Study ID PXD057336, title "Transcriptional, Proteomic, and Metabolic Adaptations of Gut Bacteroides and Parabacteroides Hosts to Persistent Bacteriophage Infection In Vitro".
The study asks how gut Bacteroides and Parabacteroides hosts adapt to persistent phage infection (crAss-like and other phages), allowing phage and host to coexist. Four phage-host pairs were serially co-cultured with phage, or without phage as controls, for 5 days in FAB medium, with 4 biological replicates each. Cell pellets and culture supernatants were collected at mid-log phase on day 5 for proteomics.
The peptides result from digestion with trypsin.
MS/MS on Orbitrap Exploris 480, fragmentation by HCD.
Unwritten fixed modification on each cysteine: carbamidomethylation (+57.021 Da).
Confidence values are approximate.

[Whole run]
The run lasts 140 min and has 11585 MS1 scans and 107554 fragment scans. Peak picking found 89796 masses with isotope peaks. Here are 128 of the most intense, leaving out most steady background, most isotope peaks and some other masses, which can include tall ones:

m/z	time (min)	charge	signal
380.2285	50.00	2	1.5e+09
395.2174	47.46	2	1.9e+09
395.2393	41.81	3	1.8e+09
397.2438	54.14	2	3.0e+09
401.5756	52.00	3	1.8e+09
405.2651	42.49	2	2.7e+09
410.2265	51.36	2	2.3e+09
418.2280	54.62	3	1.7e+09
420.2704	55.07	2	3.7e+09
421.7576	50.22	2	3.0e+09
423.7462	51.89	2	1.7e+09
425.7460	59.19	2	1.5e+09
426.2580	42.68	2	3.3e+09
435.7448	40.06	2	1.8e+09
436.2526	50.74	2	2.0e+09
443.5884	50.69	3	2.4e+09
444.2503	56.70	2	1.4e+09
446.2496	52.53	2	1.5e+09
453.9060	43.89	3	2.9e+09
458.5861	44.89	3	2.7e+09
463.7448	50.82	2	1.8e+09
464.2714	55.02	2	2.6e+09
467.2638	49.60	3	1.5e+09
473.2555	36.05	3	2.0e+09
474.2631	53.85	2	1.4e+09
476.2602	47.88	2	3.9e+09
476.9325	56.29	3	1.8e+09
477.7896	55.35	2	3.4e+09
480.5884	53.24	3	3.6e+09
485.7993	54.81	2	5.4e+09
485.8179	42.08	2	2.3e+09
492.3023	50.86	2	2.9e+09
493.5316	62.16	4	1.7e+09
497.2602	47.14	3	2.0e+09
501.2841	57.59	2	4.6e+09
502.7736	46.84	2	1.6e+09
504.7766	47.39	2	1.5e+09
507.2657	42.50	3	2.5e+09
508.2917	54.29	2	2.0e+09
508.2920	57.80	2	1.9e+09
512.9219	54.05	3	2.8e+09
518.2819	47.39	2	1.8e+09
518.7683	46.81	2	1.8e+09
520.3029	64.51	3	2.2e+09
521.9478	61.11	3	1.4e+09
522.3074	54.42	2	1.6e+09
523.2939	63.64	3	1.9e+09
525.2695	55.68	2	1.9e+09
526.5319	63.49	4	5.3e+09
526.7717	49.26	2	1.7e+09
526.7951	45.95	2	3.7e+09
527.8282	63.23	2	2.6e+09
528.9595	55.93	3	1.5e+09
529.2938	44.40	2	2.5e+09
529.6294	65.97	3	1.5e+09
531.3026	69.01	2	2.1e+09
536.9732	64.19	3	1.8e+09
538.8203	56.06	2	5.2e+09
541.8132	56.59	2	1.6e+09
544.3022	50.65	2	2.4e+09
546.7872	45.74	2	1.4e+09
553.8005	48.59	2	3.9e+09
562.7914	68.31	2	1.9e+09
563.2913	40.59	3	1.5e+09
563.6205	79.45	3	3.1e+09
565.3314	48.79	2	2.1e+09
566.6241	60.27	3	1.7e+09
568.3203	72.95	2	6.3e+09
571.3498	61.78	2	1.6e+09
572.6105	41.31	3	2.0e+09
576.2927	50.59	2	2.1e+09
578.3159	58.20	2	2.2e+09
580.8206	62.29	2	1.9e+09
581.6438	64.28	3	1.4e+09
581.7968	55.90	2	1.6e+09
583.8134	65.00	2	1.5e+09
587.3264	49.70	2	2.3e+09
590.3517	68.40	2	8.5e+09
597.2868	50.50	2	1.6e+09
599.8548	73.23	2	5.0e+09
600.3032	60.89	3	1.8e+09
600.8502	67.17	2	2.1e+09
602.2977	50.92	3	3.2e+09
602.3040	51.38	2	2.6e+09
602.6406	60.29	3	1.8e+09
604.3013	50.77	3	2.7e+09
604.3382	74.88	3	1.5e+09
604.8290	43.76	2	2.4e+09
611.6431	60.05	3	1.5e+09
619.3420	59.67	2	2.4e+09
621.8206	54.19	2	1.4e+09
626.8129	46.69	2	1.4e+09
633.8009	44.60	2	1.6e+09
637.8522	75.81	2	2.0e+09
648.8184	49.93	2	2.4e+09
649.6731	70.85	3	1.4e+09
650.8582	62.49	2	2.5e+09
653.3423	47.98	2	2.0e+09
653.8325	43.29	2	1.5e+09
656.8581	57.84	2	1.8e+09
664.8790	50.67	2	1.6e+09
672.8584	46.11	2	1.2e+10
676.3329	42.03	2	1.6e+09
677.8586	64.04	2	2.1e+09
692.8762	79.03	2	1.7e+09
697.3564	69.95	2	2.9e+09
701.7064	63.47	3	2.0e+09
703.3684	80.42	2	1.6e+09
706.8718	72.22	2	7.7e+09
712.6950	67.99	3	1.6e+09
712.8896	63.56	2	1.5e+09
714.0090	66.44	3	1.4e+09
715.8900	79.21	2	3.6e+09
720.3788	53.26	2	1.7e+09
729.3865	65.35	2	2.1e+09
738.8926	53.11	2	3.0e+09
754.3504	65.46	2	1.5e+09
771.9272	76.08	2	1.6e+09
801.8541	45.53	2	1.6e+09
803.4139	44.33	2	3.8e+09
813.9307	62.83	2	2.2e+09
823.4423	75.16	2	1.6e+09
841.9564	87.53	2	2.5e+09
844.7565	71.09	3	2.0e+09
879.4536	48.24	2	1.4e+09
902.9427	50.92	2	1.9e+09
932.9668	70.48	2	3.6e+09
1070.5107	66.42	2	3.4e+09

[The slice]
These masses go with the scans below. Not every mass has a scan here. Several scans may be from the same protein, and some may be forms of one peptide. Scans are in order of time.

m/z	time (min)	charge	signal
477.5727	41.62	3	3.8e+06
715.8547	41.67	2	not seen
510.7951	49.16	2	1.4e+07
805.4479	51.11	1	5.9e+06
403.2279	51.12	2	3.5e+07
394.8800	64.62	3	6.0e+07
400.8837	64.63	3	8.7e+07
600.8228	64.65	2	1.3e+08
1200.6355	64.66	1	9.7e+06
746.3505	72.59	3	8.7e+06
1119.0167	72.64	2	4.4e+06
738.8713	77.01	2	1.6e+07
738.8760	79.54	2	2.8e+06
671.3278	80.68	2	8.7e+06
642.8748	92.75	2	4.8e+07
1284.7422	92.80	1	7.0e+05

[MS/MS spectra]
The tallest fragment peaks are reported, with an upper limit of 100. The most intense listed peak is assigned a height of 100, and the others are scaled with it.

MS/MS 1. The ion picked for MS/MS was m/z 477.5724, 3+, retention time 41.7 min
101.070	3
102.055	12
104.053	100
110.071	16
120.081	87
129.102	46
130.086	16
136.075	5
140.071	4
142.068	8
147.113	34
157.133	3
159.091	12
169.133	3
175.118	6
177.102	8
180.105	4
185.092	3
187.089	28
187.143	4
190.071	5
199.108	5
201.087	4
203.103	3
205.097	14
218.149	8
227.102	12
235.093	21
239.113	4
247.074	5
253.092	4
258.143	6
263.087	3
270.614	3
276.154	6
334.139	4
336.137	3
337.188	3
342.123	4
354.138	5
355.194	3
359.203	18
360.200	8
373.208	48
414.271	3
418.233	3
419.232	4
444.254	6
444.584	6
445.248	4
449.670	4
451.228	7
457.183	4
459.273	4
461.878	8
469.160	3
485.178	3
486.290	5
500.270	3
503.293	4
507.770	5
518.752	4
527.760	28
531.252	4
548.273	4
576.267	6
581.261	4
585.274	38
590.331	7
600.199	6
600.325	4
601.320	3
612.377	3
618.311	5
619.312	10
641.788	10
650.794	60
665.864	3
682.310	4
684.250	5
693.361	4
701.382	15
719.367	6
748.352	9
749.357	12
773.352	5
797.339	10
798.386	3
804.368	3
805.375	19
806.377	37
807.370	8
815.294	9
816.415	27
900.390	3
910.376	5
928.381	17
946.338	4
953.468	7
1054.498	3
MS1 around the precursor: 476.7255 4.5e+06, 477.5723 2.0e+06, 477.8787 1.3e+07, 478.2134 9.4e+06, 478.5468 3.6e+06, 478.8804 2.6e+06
Shortlist:
1. ETWLKNQGDPSR | 90%
Protein: Glycosyltransferase family 1 protein (DWZ95_22955, A0A415MUV1, Bacteroides intestinalis)
Peak annotations: {"y_1": 175.118, "y_3": 359.203, "y_3^2": 180.105, "y_5": 531.252, "y_7": 773.352, "y_8^2": 451.228, "y_9^2": 507.770, "b_9-18": 1054.498, "a_1": 102.055, "a_2": 203.103, "Q immonium": 101.070, "W immonium": 159.091}
Probable co-eluting peptide: MMDTHDTNLPEK/3 at m/z 477.88, with y_1 147.113, b_2 263.087, y_2 276.154, y_3 373.208, y_4 486.290, y_6 701.382, b_8 946.338, y_8 953.468

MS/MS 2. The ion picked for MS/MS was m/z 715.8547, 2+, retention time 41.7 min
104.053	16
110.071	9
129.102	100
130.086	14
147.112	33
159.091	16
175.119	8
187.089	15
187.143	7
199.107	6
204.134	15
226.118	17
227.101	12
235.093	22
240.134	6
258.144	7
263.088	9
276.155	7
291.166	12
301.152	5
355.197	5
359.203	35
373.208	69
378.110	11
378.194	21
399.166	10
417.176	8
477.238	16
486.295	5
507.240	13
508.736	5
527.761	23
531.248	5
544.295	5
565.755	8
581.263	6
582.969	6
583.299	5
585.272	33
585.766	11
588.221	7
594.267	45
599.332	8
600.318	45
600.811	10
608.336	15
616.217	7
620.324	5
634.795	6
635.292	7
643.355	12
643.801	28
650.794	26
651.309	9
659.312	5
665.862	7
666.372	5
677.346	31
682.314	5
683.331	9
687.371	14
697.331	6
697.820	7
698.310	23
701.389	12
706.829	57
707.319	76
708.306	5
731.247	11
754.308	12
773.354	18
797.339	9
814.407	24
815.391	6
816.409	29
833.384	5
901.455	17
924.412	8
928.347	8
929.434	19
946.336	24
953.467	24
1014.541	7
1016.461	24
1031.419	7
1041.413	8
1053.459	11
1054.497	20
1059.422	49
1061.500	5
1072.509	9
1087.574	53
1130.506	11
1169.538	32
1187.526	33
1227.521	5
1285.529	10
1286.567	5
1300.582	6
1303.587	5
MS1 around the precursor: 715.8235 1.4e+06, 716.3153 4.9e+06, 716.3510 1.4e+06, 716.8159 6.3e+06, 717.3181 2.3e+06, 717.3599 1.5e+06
The same neutral mass as scan 1, in a different charge state and at about the same time. Shared peaks include scan 1's y_1, y_3, y_5 and y_7.
Shortlist:
1. ETWLKNQGDPSR | 99%
Protein: Glycosyltransferase family 1 protein (DWZ95_22955, A0A415MUV1, Bacteroides intestinalis)
Peak annotations: {"y_1": 175.119, "y_3": 359.203, "y_5": 531.248, "y_6": 659.312, "y_7": 773.354, "y_8": 901.455, "y_9": 1014.541, "y_10^2": 600.811, "b_3": 417.176, "b_9": 1072.509, "b_3-18": 399.166, "b_6-17^2": 378.194, "b_9-18": 1054.497, "W immonium": 159.091}
Probable co-eluting peptide: MMDTHDTNLPEK/2 at m/z 716.32, with y_1 147.112, b_2 263.088, y_2 276.155, y_3 373.208, y_4 486.295, b_5 616.217, b_6 731.247, y_7 816.409, b_8 946.336, y_8 953.467, b_9 1059.422, y_10 1169.538, y_11 1300.582

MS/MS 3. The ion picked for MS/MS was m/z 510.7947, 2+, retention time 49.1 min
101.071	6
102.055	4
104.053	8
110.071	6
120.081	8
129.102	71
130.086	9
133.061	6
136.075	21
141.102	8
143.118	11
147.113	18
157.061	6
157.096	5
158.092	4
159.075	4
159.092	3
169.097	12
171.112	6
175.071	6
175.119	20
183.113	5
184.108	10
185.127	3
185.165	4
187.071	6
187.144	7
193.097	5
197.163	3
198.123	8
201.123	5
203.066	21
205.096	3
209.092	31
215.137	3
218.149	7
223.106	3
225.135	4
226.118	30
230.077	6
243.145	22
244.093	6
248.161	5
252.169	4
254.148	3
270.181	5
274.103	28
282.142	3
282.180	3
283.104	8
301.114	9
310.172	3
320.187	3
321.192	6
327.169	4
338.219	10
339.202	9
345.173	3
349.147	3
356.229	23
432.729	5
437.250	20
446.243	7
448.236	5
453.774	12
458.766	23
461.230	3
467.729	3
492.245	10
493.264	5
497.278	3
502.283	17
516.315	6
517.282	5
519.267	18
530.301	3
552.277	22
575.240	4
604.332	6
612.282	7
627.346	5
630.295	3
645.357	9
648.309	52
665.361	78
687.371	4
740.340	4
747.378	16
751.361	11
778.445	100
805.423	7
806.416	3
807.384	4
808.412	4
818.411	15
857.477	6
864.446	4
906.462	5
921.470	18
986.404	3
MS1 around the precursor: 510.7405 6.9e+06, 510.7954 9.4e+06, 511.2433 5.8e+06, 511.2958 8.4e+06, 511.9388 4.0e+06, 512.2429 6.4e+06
Shortlist:
1. NKLIDYVR | 99%
Protein: Glycosyltransferase family 1 protein (DWZ95_22955, A0A415MUV1, Bacteroides intestinalis)
Peak annotations: {"y_1": 175.119, "y_3": 437.250, "y_4": 552.277, "y_5": 665.361, "y_6": 778.445, "y_7^2": 453.774, "b_2": 243.145, "b_3": 356.229, "y_1-17": 158.092, "b_2-18": 225.135, "b_2-17": 226.118, "b_3-18": 338.219, "b_3-17": 339.202, "parent-17^2": 502.283, "Y immonium": 136.075}
Probable co-eluting peptide: VGLM[+15.9949]NELTK/2 at m/z 510.77, with y_1 147.113, b_2 157.096, y_2 248.161, b_3 270.181, y_5 604.332, y_6 751.361, y_7 864.446, y_8 921.470

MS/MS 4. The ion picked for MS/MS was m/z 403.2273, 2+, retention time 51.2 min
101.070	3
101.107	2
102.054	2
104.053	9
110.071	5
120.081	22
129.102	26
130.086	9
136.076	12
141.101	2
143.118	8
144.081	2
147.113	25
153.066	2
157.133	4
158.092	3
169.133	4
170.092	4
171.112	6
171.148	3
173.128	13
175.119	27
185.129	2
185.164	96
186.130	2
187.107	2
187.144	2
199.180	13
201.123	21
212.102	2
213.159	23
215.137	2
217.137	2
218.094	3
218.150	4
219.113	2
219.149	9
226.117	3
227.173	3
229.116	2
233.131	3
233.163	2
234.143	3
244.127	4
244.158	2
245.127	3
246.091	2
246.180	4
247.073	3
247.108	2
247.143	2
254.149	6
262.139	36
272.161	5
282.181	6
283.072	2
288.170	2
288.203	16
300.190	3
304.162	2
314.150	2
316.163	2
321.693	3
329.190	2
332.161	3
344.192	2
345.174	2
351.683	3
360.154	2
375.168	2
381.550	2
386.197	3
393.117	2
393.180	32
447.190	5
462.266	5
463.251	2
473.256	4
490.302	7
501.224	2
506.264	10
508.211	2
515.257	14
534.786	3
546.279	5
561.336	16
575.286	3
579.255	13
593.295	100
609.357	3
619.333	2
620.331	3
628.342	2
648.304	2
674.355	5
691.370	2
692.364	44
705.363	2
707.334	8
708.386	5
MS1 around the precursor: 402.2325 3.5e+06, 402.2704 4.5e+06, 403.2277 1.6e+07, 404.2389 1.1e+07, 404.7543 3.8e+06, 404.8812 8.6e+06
Shortlist:
1. IVSLMDK | 99%
Protein: Glycosyltransferase family 1 protein (DWZ95_22955, A0A415MUV1, Bacteroides intestinalis)
Peak annotations: {"y_1": 147.113, "y_2": 262.139, "y_3": 393.180, "y_4": 506.264, "y_5": 593.295, "y_6": 692.364, "b_2": 213.159, "b_3": 300.190, "y_1-18": 129.102, "y_1-17": 130.086, "y_2-18": 244.127, "y_3-18": 375.168, "y_5-18": 575.286, "y_6-18": 674.355, "b_3-18": 282.181, "a_2": 185.164, "internal-SL-28": 173.128, "internal-VS": 187.107, "internal-SL": 201.123, "internal-MD": 247.073, "internal-SLM-18": 314.150, "internal-SLM": 332.161, "internal-SLMD": 447.190, "K immonium": 101.107, "M immonium": 104.053}

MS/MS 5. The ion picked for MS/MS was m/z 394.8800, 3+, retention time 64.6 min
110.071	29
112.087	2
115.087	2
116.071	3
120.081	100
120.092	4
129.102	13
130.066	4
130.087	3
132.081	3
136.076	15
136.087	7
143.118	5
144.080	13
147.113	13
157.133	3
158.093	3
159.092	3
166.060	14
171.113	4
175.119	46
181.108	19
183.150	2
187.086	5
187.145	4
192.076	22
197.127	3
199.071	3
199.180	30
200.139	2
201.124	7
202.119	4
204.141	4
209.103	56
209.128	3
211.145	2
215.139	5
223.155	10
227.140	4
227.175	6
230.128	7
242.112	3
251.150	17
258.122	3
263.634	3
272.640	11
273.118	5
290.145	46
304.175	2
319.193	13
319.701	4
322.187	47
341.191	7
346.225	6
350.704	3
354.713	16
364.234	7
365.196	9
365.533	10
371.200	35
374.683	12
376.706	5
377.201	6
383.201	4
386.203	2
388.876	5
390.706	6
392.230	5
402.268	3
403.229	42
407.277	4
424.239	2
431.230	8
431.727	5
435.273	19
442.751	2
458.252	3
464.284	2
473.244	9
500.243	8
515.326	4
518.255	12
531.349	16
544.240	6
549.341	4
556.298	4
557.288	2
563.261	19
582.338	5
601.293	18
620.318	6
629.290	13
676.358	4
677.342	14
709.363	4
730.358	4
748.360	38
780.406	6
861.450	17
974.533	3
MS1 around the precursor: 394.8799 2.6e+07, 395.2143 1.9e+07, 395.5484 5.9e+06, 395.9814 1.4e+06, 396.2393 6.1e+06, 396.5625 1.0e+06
Shortlist:
1. AHLLFT[-18.0106]DLDR | 90%
Protein: Glycosyltransferase family 1 protein (DWZ95_22955, A0A415MUV1, Bacteroides intestinalis)
Peak annotations: {"y_1": 175.119, "y_2": 290.145, "y_3": 403.229, "y_3^2": 202.119, "y_4": 518.255, "y_5": 601.293, "y_6": 748.360, "y_6^2": 374.683, "y_7": 861.450, "y_7^2": 431.230, "y_8": 974.533, "y_9^2": 556.298, "y_9^3": 371.200, "b_2": 209.103, "b_3": 322.187, "b_4": 435.273, "b_5": 582.338, "b_7": 780.406, "b_7^2": 390.706, "y_1-17": 158.093, "y_2-17": 273.118, "y_3-17": 386.203, "y_4-18": 500.243, "y_6-18": 730.358, "b_3-18": 304.175, "a_2": 181.108, "a_4": 407.277, "parent-18^3": 388.876, "internal-T[-18.0106]D": 199.071, "internal-LL-28": 199.180, "internal-HL-28": 223.155, "internal-LL": 227.175, "internal-HL": 251.150, "internal-HLL": 364.234, "H immonium": 110.071, "R-17 immonium": 112.087, "F immonium": 120.081}

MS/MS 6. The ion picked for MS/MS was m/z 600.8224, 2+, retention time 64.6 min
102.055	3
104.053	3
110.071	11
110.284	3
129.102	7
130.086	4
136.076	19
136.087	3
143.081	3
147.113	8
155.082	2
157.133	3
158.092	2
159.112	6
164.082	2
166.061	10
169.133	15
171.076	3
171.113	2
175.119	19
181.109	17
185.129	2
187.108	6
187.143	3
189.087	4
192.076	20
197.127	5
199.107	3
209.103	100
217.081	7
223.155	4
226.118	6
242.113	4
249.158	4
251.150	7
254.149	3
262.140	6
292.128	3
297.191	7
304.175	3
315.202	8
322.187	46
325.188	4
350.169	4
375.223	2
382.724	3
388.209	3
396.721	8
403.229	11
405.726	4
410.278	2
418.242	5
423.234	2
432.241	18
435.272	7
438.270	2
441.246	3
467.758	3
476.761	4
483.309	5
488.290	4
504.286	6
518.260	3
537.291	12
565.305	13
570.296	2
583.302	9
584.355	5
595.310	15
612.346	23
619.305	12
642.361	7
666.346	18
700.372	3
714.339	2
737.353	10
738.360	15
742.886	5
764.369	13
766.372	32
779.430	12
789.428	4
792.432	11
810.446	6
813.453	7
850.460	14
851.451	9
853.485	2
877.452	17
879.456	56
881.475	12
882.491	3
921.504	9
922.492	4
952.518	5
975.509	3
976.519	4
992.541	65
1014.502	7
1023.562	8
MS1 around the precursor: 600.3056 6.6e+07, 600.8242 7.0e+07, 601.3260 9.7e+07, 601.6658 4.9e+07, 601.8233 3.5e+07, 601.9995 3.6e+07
Compared with scan 5, the neutral mass is about 18.01 Da heavier. The peaks in common include that scan's b_2, b_3, b_4, y_1, y_3 and y_4. Moved by the same mass, divided by the ion's charge: scan 5's y_5 to 619.305, y_6 to 766.372, y_7 to 879.456, y_8 to 992.541, y_9^2 to 565.305.
Shortlist:
1. AHLLFTDLDR | 90%
2. AHLLFTDIDR | 10%
Mass alone cannot separate the I and L versions.
Protein: Glycosyltransferase family 1 protein (DWZ95_22955, A0A415MUV1, Bacteroides intestinalis)
Peak annotations under the best match: {"y_1": 175.119, "y_3": 403.229, "y_4": 518.260, "y_5": 619.305, "y_6": 766.372, "y_7": 879.456, "y_8": 992.541, "y_9^2": 565.305, "b_2": 209.103, "b_3": 322.187, "b_4": 435.272, "y_1-17": 158.092, "y_8-17": 975.509, "b_3-18": 304.175, "a_2": 181.109, "internal-TD-28": 189.087, "internal-TD": 217.081, "internal-HL-28": 223.155, "internal-HL": 251.150, "H immonium": 110.071}
Probable co-eluting peptide: RIVNEPTAAALAYGLDK/3 at m/z 601.33, with y_1 147.113, y_2 262.140, y_3 375.223, y_5 595.310, b_5 612.346, y_6 666.346, y_7 779.430, b_7 810.446, y_9 921.504, b_9 952.518, b_10 1023.562

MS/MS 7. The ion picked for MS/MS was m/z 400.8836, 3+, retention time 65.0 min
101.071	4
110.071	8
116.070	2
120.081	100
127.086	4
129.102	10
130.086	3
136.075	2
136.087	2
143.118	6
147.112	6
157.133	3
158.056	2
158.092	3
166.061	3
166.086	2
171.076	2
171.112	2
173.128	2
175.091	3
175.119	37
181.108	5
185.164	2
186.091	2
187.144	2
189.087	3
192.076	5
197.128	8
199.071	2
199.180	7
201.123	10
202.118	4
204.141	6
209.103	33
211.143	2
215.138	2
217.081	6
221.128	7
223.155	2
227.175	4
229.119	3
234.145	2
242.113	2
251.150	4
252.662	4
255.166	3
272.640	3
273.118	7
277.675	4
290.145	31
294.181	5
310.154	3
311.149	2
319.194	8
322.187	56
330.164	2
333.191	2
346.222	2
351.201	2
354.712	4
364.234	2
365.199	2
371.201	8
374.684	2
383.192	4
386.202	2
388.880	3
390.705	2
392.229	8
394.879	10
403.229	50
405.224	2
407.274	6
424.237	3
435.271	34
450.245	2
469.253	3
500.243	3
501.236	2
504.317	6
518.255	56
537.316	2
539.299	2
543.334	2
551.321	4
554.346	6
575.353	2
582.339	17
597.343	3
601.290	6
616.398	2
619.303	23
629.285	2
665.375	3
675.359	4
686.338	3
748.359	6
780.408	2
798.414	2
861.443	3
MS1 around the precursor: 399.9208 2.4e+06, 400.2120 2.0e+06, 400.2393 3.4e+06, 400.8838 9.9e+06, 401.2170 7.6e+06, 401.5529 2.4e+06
The same neutral mass as scan 6, at another charge and at about the same time. The peaks in common include that scan's b_2, b_3, b_4, y_1, y_3, y_4 and y_5.
Shortlist:
1. AHLLFTDLDR | 90%
2. AHLLFTDIDR | 10%
Mass alone cannot separate the I and L versions.
Protein: Glycosyltransferase family 1 protein (DWZ95_22955, A0A415MUV1, Bacteroides intestinalis)
Peak annotations under the best match: {"y_1": 175.119, "y_2": 290.145, "y_3": 403.229, "y_3^2": 202.118, "y_4": 518.255, "y_5": 619.303, "y_5^2": 310.154, "b_2": 209.103, "b_3": 322.187, "b_4": 435.271, "b_5": 582.339, "b_7": 798.414, "y_1-17": 158.092, "y_2-17": 273.118, "y_3-17": 386.202, "y_4-18": 500.243, "y_5-18": 601.290, "y_6-18": 748.359, "y_6-18^2": 374.684, "y_7-18": 861.443, "b_6-18": 665.375, "b_6-18^2": 333.191, "b_7-18": 780.408, "b_7-18^2": 390.705, "a_2": 181.108, "a_4": 407.274, "a_5": 554.346, "parent-18^3": 394.879, "internal-TD-28": 189.087, "internal-TD-18": 199.071, "internal-LL-28": 199.180, "internal-DL-28": 201.123, "internal-TD": 217.081, "internal-HL-28": 223.155, "internal-LL": 227.175, "internal-DL": 229.119, "internal-HL": 251.150, "internal-TDL": 330.164, "internal-HLL": 364.234, "H immonium": 110.071, "F immonium": 120.081}

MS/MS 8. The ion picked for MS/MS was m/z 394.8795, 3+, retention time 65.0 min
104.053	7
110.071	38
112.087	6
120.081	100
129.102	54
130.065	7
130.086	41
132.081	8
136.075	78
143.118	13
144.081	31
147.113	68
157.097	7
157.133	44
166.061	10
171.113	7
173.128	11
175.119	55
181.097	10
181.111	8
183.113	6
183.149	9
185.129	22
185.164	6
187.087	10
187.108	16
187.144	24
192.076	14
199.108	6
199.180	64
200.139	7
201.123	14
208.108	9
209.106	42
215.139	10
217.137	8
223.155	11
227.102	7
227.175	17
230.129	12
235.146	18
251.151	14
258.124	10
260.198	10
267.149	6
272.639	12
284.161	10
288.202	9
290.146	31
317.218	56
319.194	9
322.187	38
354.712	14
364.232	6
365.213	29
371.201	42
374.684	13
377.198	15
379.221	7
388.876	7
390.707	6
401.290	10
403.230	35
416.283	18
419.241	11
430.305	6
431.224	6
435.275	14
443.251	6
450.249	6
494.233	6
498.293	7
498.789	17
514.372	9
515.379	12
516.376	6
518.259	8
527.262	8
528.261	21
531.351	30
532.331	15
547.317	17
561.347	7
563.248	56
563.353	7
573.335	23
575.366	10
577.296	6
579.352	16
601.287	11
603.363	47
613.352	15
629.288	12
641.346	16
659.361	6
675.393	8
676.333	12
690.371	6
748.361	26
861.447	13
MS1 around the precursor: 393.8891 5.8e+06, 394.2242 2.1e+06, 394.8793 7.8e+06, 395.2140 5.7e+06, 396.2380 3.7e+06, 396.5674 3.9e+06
Same precursor as scan 5 and at about the same time. Shared peaks include that scan's y_3, y_4, y_5, y_6, y_6^2, y_7, y_7^2 and y_9^3.
Shortlist:
1. AHLLFT[-18.0106]DLDR | 90%
Protein: Glycosyltransferase family 1 protein (DWZ95_22955, A0A415MUV1, Bacteroides intestinalis)
Peak annotations: {"y_1": 175.119, "y_2": 290.146, "y_3": 403.230, "y_4": 518.259, "y_5": 601.287, "y_6": 748.361, "y_6^2": 374.684, "y_7": 861.447, "y_7^2": 431.224, "y_9^3": 371.201, "b_2": 209.106, "b_3": 322.187, "b_4": 435.275, "b_7^2": 390.707, "a_2": 181.111, "parent-18^3": 388.876, "internal-HLL": 364.232, "H immonium": 110.071, "R-17 immonium": 112.087, "F immonium": 120.081}

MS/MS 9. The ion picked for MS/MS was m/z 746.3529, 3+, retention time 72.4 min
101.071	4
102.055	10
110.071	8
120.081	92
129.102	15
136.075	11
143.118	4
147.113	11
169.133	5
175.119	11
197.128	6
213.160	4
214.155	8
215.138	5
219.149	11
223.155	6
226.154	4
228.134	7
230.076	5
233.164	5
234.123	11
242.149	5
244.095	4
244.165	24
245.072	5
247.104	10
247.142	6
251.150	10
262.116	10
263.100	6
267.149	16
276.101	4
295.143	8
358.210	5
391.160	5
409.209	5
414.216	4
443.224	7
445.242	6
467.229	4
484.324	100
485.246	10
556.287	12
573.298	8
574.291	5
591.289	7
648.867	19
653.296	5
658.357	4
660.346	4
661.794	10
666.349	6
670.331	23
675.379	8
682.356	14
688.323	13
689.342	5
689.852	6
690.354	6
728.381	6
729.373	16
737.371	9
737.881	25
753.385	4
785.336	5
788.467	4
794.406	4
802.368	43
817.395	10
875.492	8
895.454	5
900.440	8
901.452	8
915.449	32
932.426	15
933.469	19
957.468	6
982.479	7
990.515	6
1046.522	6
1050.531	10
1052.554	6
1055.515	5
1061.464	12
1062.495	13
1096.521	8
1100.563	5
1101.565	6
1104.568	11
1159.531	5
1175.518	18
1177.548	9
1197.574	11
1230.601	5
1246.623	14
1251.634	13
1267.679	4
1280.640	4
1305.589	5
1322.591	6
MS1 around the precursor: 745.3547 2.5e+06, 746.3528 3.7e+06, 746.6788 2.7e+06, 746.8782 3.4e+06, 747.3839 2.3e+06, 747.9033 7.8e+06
Shortlist:
1. HLYAANFDENFLNDQSNPK | 90%
Protein: Glycosyltransferase family 1 protein (DWZ95_22955, A0A415MUV1, Bacteroides intestinalis)
Peak annotations: {"y_1": 147.113, "y_2": 244.165, "y_3": 358.210, "y_4": 445.242, "y_5": 573.298, "y_6": 688.323, "y_7": 802.368, "y_8": 915.449, "y_11": 1305.589, "y_11^2": 653.296, "b_2": 251.150, "b_3": 414.216, "b_4": 485.246, "b_5": 556.287, "b_6": 670.331, "b_7": 817.395, "b_7^2": 409.209, "b_8": 932.426, "b_9": 1061.464, "b_10": 1175.518, "b_11": 1322.591, "b_11^2": 661.794, "y_1-18": 129.102, "y_2-18": 226.154, "y_7-17": 785.336, "y_10-17": 1159.531, "b_4-18^2": 234.123, "a_2": 223.155, "internal-ENF": 391.160, "Q immonium": 101.071, "E immonium": 102.055, "H immonium": 110.071, "F immonium": 120.081, "Y immonium": 136.075}

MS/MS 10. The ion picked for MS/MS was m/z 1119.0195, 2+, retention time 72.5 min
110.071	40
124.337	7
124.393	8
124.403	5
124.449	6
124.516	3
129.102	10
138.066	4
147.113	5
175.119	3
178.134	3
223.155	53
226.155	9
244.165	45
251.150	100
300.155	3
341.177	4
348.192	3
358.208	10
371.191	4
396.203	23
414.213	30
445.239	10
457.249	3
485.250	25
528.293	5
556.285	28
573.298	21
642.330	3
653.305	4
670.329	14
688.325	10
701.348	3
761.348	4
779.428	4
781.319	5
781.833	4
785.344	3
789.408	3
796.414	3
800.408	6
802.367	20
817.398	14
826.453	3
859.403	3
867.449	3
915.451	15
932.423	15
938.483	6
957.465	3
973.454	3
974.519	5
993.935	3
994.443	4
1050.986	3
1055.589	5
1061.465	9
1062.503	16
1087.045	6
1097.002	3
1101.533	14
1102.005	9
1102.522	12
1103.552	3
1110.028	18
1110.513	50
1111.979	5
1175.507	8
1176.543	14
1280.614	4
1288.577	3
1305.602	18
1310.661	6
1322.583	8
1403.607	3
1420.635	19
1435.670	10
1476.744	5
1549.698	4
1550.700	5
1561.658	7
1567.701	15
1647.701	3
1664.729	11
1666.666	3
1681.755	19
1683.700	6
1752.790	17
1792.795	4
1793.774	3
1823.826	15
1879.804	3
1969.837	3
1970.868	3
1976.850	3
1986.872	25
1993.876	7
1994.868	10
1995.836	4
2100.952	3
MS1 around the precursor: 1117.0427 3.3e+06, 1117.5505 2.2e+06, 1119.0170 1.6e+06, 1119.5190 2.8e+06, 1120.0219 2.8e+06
The same neutral mass as scan 9, at another charge and at about the same time. Shared peaks include scan 9's y_3, y_4, y_5, y_6, y_7, y_8, y_11 and y_11^2.
Shortlist:
1. HLYAANFDENFLNDQSNPK | 99%
Protein: Glycosyltransferase family 1 protein (DWZ95_22955, A0A415MUV1, Bacteroides intestinalis)
Peak annotations: {"y_1": 147.113, "y_2": 244.165, "y_3": 358.208, "y_4": 445.239, "y_5": 573.298, "y_6": 688.325, "y_7": 802.367, "y_8": 915.451, "y_11": 1305.602, "y_11^2": 653.305, "y_12": 1420.635, "y_13": 1567.701, "y_14": 1681.755, "y_15": 1752.790, "y_16": 1823.826, "y_17": 1986.872, "y_17^2": 993.935, "b_2": 251.150, "b_3": 414.213, "b_4": 485.250, "b_5": 556.285, "b_6": 670.329, "b_7": 817.398, "b_8": 932.423, "b_9": 1061.465, "b_10": 1175.507, "b_11": 1322.583, "b_12": 1435.670, "b_13": 1549.698, "b_14": 1664.729, "b_15": 1792.795, "b_16": 1879.804, "b_17": 1993.876, "y_1-18": 129.102, "y_2-18": 226.155, "y_3-17": 341.177, "y_7-17": 785.344, "y_11-17": 1288.577, "y_12-17": 1403.607, "y_17-17": 1969.837, "b_3-18": 396.203, "b_14-17": 1647.701, "b_17-17": 1976.850, "a_2": 223.155, "a_5": 528.293, "a_6": 642.330, "parent-17^2": 1110.513, "internal-LYA": 348.192, "H immonium": 110.071, "y_17^2 isotope": 994.443, "b_13 isotope": 1550.700, "b_17 isotope": 1994.868}

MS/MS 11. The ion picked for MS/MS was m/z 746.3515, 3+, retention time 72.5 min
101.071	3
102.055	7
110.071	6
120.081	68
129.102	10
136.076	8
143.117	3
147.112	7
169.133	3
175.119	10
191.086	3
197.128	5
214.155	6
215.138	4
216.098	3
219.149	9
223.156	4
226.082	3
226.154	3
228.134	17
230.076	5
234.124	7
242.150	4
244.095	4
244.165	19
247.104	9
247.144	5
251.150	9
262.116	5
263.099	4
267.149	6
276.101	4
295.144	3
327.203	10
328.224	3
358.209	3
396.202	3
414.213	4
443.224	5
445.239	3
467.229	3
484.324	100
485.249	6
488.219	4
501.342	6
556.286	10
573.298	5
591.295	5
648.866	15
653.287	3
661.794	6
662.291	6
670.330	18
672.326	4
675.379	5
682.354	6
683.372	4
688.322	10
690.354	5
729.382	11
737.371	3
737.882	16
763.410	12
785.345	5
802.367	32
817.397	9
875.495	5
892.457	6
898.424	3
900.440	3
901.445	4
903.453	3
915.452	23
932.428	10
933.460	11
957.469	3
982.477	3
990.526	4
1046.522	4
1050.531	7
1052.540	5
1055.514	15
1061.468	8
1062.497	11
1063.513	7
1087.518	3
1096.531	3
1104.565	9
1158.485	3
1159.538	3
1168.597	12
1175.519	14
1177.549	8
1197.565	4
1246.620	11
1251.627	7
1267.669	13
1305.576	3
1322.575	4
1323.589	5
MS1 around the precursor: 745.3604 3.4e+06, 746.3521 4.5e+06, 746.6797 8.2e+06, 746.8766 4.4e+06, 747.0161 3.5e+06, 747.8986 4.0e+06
The same precursor as scan 9 and at about the same time. Recurring here: scan 9's y_1, y_2, y_3, y_4, y_5, y_6, y_7 and y_8.
Shortlist:
1. HLYAANFDENFLNDQSNPK | 90%
Protein: Glycosyltransferase family 1 protein (DWZ95_22955, A0A415MUV1, Bacteroides intestinalis)
Peak annotations: {"y_1": 147.112, "y_2": 244.165, "y_3": 358.209, "y_4": 445.239, "y_5": 573.298, "y_6": 688.322, "y_7": 802.367, "y_8": 915.452, "b_2": 251.150, "b_3": 414.213, "b_4": 485.249, "b_5": 556.286, "b_6": 670.330, "b_7": 817.397, "b_8": 932.428, "b_9": 1061.468, "b_10": 1175.519, "b_11": 1322.575, "b_11^2": 661.794, "y_1-18": 129.102, "y_2-18": 226.154, "y_7-17": 785.345, "y_8-17": 898.424, "y_10-17": 1159.538, "b_3-18": 396.202, "b_4-18^2": 234.124, "b_10-17": 1158.485, "a_2": 223.156, "Q immonium": 101.071, "E immonium": 102.055, "H immonium": 110.071, "F immonium": 120.081, "Y immonium": 136.076, "b_11^2 isotope": 662.291, "b_11 isotope": 1323.589}

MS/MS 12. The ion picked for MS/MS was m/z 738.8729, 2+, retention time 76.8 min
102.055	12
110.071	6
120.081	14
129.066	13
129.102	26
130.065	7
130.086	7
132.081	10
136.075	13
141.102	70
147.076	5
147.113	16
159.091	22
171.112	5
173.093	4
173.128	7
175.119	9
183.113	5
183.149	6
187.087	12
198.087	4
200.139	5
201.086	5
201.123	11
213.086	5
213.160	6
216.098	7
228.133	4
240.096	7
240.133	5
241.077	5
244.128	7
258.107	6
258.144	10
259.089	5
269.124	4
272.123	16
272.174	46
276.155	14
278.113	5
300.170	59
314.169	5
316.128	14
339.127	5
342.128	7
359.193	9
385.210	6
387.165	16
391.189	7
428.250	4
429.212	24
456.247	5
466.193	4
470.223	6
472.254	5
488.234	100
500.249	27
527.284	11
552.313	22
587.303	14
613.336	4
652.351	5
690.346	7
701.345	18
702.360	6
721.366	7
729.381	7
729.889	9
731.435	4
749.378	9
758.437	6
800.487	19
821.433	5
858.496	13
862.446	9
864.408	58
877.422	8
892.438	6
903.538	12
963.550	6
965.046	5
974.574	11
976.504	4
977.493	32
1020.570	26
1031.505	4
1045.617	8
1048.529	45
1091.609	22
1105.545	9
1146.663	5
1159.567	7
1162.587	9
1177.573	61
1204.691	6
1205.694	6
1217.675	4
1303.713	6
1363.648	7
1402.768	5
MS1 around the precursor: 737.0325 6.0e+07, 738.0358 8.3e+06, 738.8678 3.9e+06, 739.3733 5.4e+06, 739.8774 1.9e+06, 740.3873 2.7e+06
Shortlist:
1. IWEAIYNVPDEK | 99%
Protein: Glycosyltransferase family 1 protein (DWZ95_22955, A0A415MUV1, Bacteroides intestinalis)
Peak annotations: {"y_1": 147.113, "y_2": 276.155, "y_4": 488.234, "y_5": 587.303, "y_6": 701.345, "y_7": 864.408, "y_8": 977.493, "y_9": 1048.529, "y_10": 1177.573, "y_11": 1363.648, "b_2": 300.170, "b_3": 429.212, "b_4": 500.249, "b_5": 613.336, "y_1-18": 129.102, "y_1-17": 130.086, "y_2-18": 258.144, "y_4-18": 470.223, "y_9-17": 1031.505, "y_10-18": 1159.567, "a_2": 272.174, "a_4": 472.254, "internal-EA-28": 173.093, "internal-EA": 201.086, "internal-PD": 213.086, "internal-YN": 278.113, "internal-EAI": 314.169, "internal-WE": 316.128, "internal-PDE": 342.128, "internal-WEA": 387.165, "E immonium": 102.055, "Y immonium": 136.075, "W immonium": 159.091}

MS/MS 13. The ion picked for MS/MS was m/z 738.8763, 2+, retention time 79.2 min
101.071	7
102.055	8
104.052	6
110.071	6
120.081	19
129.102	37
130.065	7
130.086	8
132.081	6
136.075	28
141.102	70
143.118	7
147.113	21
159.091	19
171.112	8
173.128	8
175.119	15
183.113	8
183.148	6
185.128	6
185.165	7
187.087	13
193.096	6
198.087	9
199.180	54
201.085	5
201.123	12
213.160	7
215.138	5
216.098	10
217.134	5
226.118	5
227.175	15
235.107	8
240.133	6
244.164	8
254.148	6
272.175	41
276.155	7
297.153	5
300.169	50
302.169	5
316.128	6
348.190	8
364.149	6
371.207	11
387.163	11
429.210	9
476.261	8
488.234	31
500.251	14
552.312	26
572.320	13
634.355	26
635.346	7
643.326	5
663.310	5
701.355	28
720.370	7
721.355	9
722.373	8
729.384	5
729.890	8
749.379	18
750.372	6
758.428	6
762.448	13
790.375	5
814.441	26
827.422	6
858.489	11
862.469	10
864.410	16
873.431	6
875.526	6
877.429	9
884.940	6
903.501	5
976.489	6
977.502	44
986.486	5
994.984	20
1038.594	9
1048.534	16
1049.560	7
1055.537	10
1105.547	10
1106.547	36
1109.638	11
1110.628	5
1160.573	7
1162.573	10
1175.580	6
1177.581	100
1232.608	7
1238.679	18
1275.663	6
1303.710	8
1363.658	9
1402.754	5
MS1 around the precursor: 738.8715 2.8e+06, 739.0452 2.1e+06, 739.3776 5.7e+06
Same precursor as scan 12, but 2 min later. The peaks in common include that scan's y_2, y_4, y_6, y_7, y_8, y_9, y_10 and y_11.
Shortlist:
1. IWEAIYNVPDEK | 99%
Protein: Glycosyltransferase family 1 protein (DWZ95_22955, A0A415MUV1, Bacteroides intestinalis)
Peak annotations: {"y_1": 147.113, "y_2": 276.155, "y_4": 488.234, "y_6": 701.355, "y_7": 864.410, "y_8": 977.502, "y_9": 1048.534, "y_10": 1177.581, "y_11": 1363.658, "b_2": 300.169, "b_3": 429.210, "b_4": 500.251, "y_1-18": 129.102, "y_1-17": 130.086, "b_7-17": 873.431, "a_2": 272.175, "internal-AIY": 348.190, "E immonium": 102.055, "Y immonium": 136.075, "W immonium": 159.091}

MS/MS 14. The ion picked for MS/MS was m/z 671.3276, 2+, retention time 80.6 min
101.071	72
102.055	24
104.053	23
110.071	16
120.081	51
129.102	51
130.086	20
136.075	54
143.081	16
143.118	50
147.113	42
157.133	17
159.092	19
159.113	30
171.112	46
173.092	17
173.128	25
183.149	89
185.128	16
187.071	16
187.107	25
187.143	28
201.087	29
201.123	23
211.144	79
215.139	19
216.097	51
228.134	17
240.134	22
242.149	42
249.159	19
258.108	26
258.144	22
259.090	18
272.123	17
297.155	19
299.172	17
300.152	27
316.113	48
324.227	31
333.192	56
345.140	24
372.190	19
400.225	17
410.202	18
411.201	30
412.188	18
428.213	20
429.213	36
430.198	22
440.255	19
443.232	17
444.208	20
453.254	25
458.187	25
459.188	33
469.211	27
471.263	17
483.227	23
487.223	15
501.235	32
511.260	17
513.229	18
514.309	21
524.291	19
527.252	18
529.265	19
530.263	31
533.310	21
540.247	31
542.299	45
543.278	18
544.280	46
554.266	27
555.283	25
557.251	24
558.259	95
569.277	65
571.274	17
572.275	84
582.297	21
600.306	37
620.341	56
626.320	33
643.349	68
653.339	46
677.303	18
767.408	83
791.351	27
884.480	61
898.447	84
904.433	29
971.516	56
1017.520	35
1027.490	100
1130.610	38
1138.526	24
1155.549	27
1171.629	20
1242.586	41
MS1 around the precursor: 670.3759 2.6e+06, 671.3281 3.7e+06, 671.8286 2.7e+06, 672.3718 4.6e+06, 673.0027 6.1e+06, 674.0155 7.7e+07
Shortlist:
1. VSQEMFSSIWK | 99%
Protein: Glycosyltransferase family 1 protein (DWZ95_22955, A0A415MUV1, Bacteroides intestinalis)
Peak annotations: {"y_1": 147.113, "y_2": 333.192, "y_4": 533.310, "y_5": 620.341, "y_6": 767.408, "y_7": 898.447, "y_8": 1027.490, "y_9": 1155.549, "y_10": 1242.586, "b_2": 187.107, "b_4": 444.208, "y_1-18": 129.102, "y_1-17": 130.086, "y_9-17": 1138.526, "y_9-18^2": 569.277, "b_3-18": 297.155, "a_2": 159.113, "internal-SQE": 345.140, "Q immonium": 101.071, "E immonium": 102.055, "M immonium": 104.053, "F immonium": 120.081, "W immonium": 159.092}
Probable co-eluting peptide: AVSISPIEALRAD/2 at m/z 671.38, with b_2 171.112, b_3 258.144, y_8 884.480, y_9 971.516, y_11 1171.629

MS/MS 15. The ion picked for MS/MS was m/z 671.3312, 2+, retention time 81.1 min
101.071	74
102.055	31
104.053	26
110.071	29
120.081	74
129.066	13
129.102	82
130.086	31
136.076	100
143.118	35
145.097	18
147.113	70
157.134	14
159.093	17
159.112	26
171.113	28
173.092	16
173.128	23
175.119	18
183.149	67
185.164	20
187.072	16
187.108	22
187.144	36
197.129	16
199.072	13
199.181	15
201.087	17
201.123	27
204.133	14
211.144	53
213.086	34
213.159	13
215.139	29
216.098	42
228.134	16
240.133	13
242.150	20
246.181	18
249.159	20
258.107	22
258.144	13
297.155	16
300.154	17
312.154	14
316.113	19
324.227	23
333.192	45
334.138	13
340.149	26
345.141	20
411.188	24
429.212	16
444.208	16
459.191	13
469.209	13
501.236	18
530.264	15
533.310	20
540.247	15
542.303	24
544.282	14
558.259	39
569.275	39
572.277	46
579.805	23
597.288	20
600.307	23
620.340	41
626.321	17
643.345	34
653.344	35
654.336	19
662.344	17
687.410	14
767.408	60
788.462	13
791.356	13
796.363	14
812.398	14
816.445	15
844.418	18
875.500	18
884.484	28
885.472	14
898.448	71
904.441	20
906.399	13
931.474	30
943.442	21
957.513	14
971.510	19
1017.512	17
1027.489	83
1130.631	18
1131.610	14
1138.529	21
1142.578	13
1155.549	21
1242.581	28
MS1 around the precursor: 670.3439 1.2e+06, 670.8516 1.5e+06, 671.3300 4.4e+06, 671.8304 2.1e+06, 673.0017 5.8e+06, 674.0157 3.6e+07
The same precursor as scan 14 and at about the same time. The peaks in common include scan 14's y_2, y_4, y_5, y_6, y_7, y_8, y_9 and y_10.
Shortlist:
1. VSQEMFSSIWK | 99%
Protein: Glycosyltransferase family 1 protein (DWZ95_22955, A0A415MUV1, Bacteroides intestinalis)
Peak annotations: {"y_1": 147.113, "y_2": 333.192, "y_4": 533.310, "y_5": 620.340, "y_6": 767.408, "y_7": 898.448, "y_8": 1027.489, "y_9": 1155.549, "y_10": 1242.581, "b_2": 187.108, "b_4": 444.208, "y_1-18": 129.102, "y_1-17": 130.086, "y_9-17": 1138.529, "y_9-18^2": 569.275, "b_3-18": 297.155, "a_2": 159.112, "internal-SQE": 345.141, "Q immonium": 101.071, "E immonium": 102.055, "M immonium": 104.053, "F immonium": 120.081, "W immonium": 159.093}

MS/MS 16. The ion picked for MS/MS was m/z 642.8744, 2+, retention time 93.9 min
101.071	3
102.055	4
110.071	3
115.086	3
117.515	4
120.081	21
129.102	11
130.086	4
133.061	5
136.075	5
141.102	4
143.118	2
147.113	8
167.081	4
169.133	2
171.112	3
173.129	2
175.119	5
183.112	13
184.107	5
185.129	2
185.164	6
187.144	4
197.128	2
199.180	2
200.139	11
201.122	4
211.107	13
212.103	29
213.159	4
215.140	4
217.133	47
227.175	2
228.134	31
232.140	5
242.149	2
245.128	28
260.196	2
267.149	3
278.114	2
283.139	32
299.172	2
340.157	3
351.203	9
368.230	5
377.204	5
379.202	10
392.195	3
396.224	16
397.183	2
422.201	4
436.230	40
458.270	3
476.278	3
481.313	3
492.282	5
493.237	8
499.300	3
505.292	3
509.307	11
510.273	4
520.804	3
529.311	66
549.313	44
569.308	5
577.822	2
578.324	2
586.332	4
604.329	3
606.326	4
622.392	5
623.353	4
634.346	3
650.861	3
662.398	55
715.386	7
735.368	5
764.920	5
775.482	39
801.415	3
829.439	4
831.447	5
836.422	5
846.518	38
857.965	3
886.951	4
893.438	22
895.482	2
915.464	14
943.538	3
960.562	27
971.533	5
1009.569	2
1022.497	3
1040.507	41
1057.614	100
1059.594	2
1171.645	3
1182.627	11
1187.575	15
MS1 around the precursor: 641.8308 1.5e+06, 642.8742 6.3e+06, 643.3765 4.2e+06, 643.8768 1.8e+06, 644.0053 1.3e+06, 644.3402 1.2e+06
Shortlist:
1. INPNALLIGFGR | 99%
Protein: Glycosyltransferase family 1 protein (DWZ95_22955, A0A415MUV1, Bacteroides intestinalis)
Peak annotations: {"y_1": 175.119, "y_2": 232.140, "y_4": 436.230, "y_5": 549.313, "y_6": 662.398, "y_7": 775.482, "y_8": 846.518, "y_9": 960.562, "y_10": 1057.614, "y_10^2": 529.311, "y_11^2": 586.332, "b_2": 228.134, "b_6": 623.353, "y_9-17": 943.538, "y_11-17^2": 577.822, "b_2-17": 211.107, "b_4-17": 422.201, "b_5-17": 493.237, "b_6-17": 606.326, "a_2": 200.139, "internal-IG-28": 143.118, "internal-IG": 171.112, "internal-NP-28": 184.107, "internal-AL": 185.129, "internal-LL-28": 199.180, "internal-NP": 212.103, "internal-LL": 227.175, "internal-PNA": 283.139, "internal-NAL": 299.172, "internal-PNAL": 396.224, "internal-NPNA": 397.183, "internal-PNALL": 509.307, "internal-PNALLI": 622.392, "F immonium": 120.081, "y_11-17^2 isotope": 578.324}

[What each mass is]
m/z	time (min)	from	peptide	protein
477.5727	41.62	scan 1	ETWLKNQGDPSR	Glycosyltransferase family 1 protein (A0A415MUV1)
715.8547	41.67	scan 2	ETWLKNQGDPSR	Glycosyltransferase family 1 protein (A0A415MUV1)
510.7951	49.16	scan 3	NKLIDYVR	Glycosyltransferase family 1 protein (A0A415MUV1)
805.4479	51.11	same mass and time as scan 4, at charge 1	IVSLMDK	Glycosyltransferase family 1 protein (A0A415MUV1)
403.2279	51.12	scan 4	IVSLMDK	Glycosyltransferase family 1 protein (A0A415MUV1)
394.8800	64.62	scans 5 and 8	AHLLFT[-18.0106]DLDR	Glycosyltransferase family 1 protein (A0A415MUV1)
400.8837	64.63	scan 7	AHLLFTDLDR	Glycosyltransferase family 1 protein (A0A415MUV1)
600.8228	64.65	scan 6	AHLLFTDLDR	Glycosyltransferase family 1 protein (A0A415MUV1)
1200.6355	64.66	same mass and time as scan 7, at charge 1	AHLLFTDLDR	Glycosyltransferase family 1 protein (A0A415MUV1)
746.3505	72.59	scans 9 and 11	HLYAANFDENFLNDQSNPK	Glycosyltransferase family 1 protein (A0A415MUV1)
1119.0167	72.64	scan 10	HLYAANFDENFLNDQSNPK	Glycosyltransferase family 1 protein (A0A415MUV1)
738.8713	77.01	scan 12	IWEAIYNVPDEK	Glycosyltransferase family 1 protein (A0A415MUV1)
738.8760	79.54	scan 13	IWEAIYNVPDEK	Glycosyltransferase family 1 protein (A0A415MUV1)
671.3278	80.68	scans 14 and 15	VSQEMFSSIWK	Glycosyltransferase family 1 protein (A0A415MUV1)
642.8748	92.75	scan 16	INPNALLIGFGR	Glycosyltransferase family 1 protein (A0A415MUV1)
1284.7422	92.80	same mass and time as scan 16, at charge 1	INPNALLIGFGR	Glycosyltransferase family 1 protein (A0A415MUV1)

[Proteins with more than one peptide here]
- Scans 1, 2, 3, 4, 5, 6, 7, 8, 9, 10, 11, 12, 13, 14, 15 and 16: 8 peptides of Glycosyltransferase family 1 protein (DWZ95_22955, A0A415MUV1, Bacteroides intestinalis). These scans cover residues 386-396, 424-454, 464-471, 476-506 and 514-523 of its 854 residues.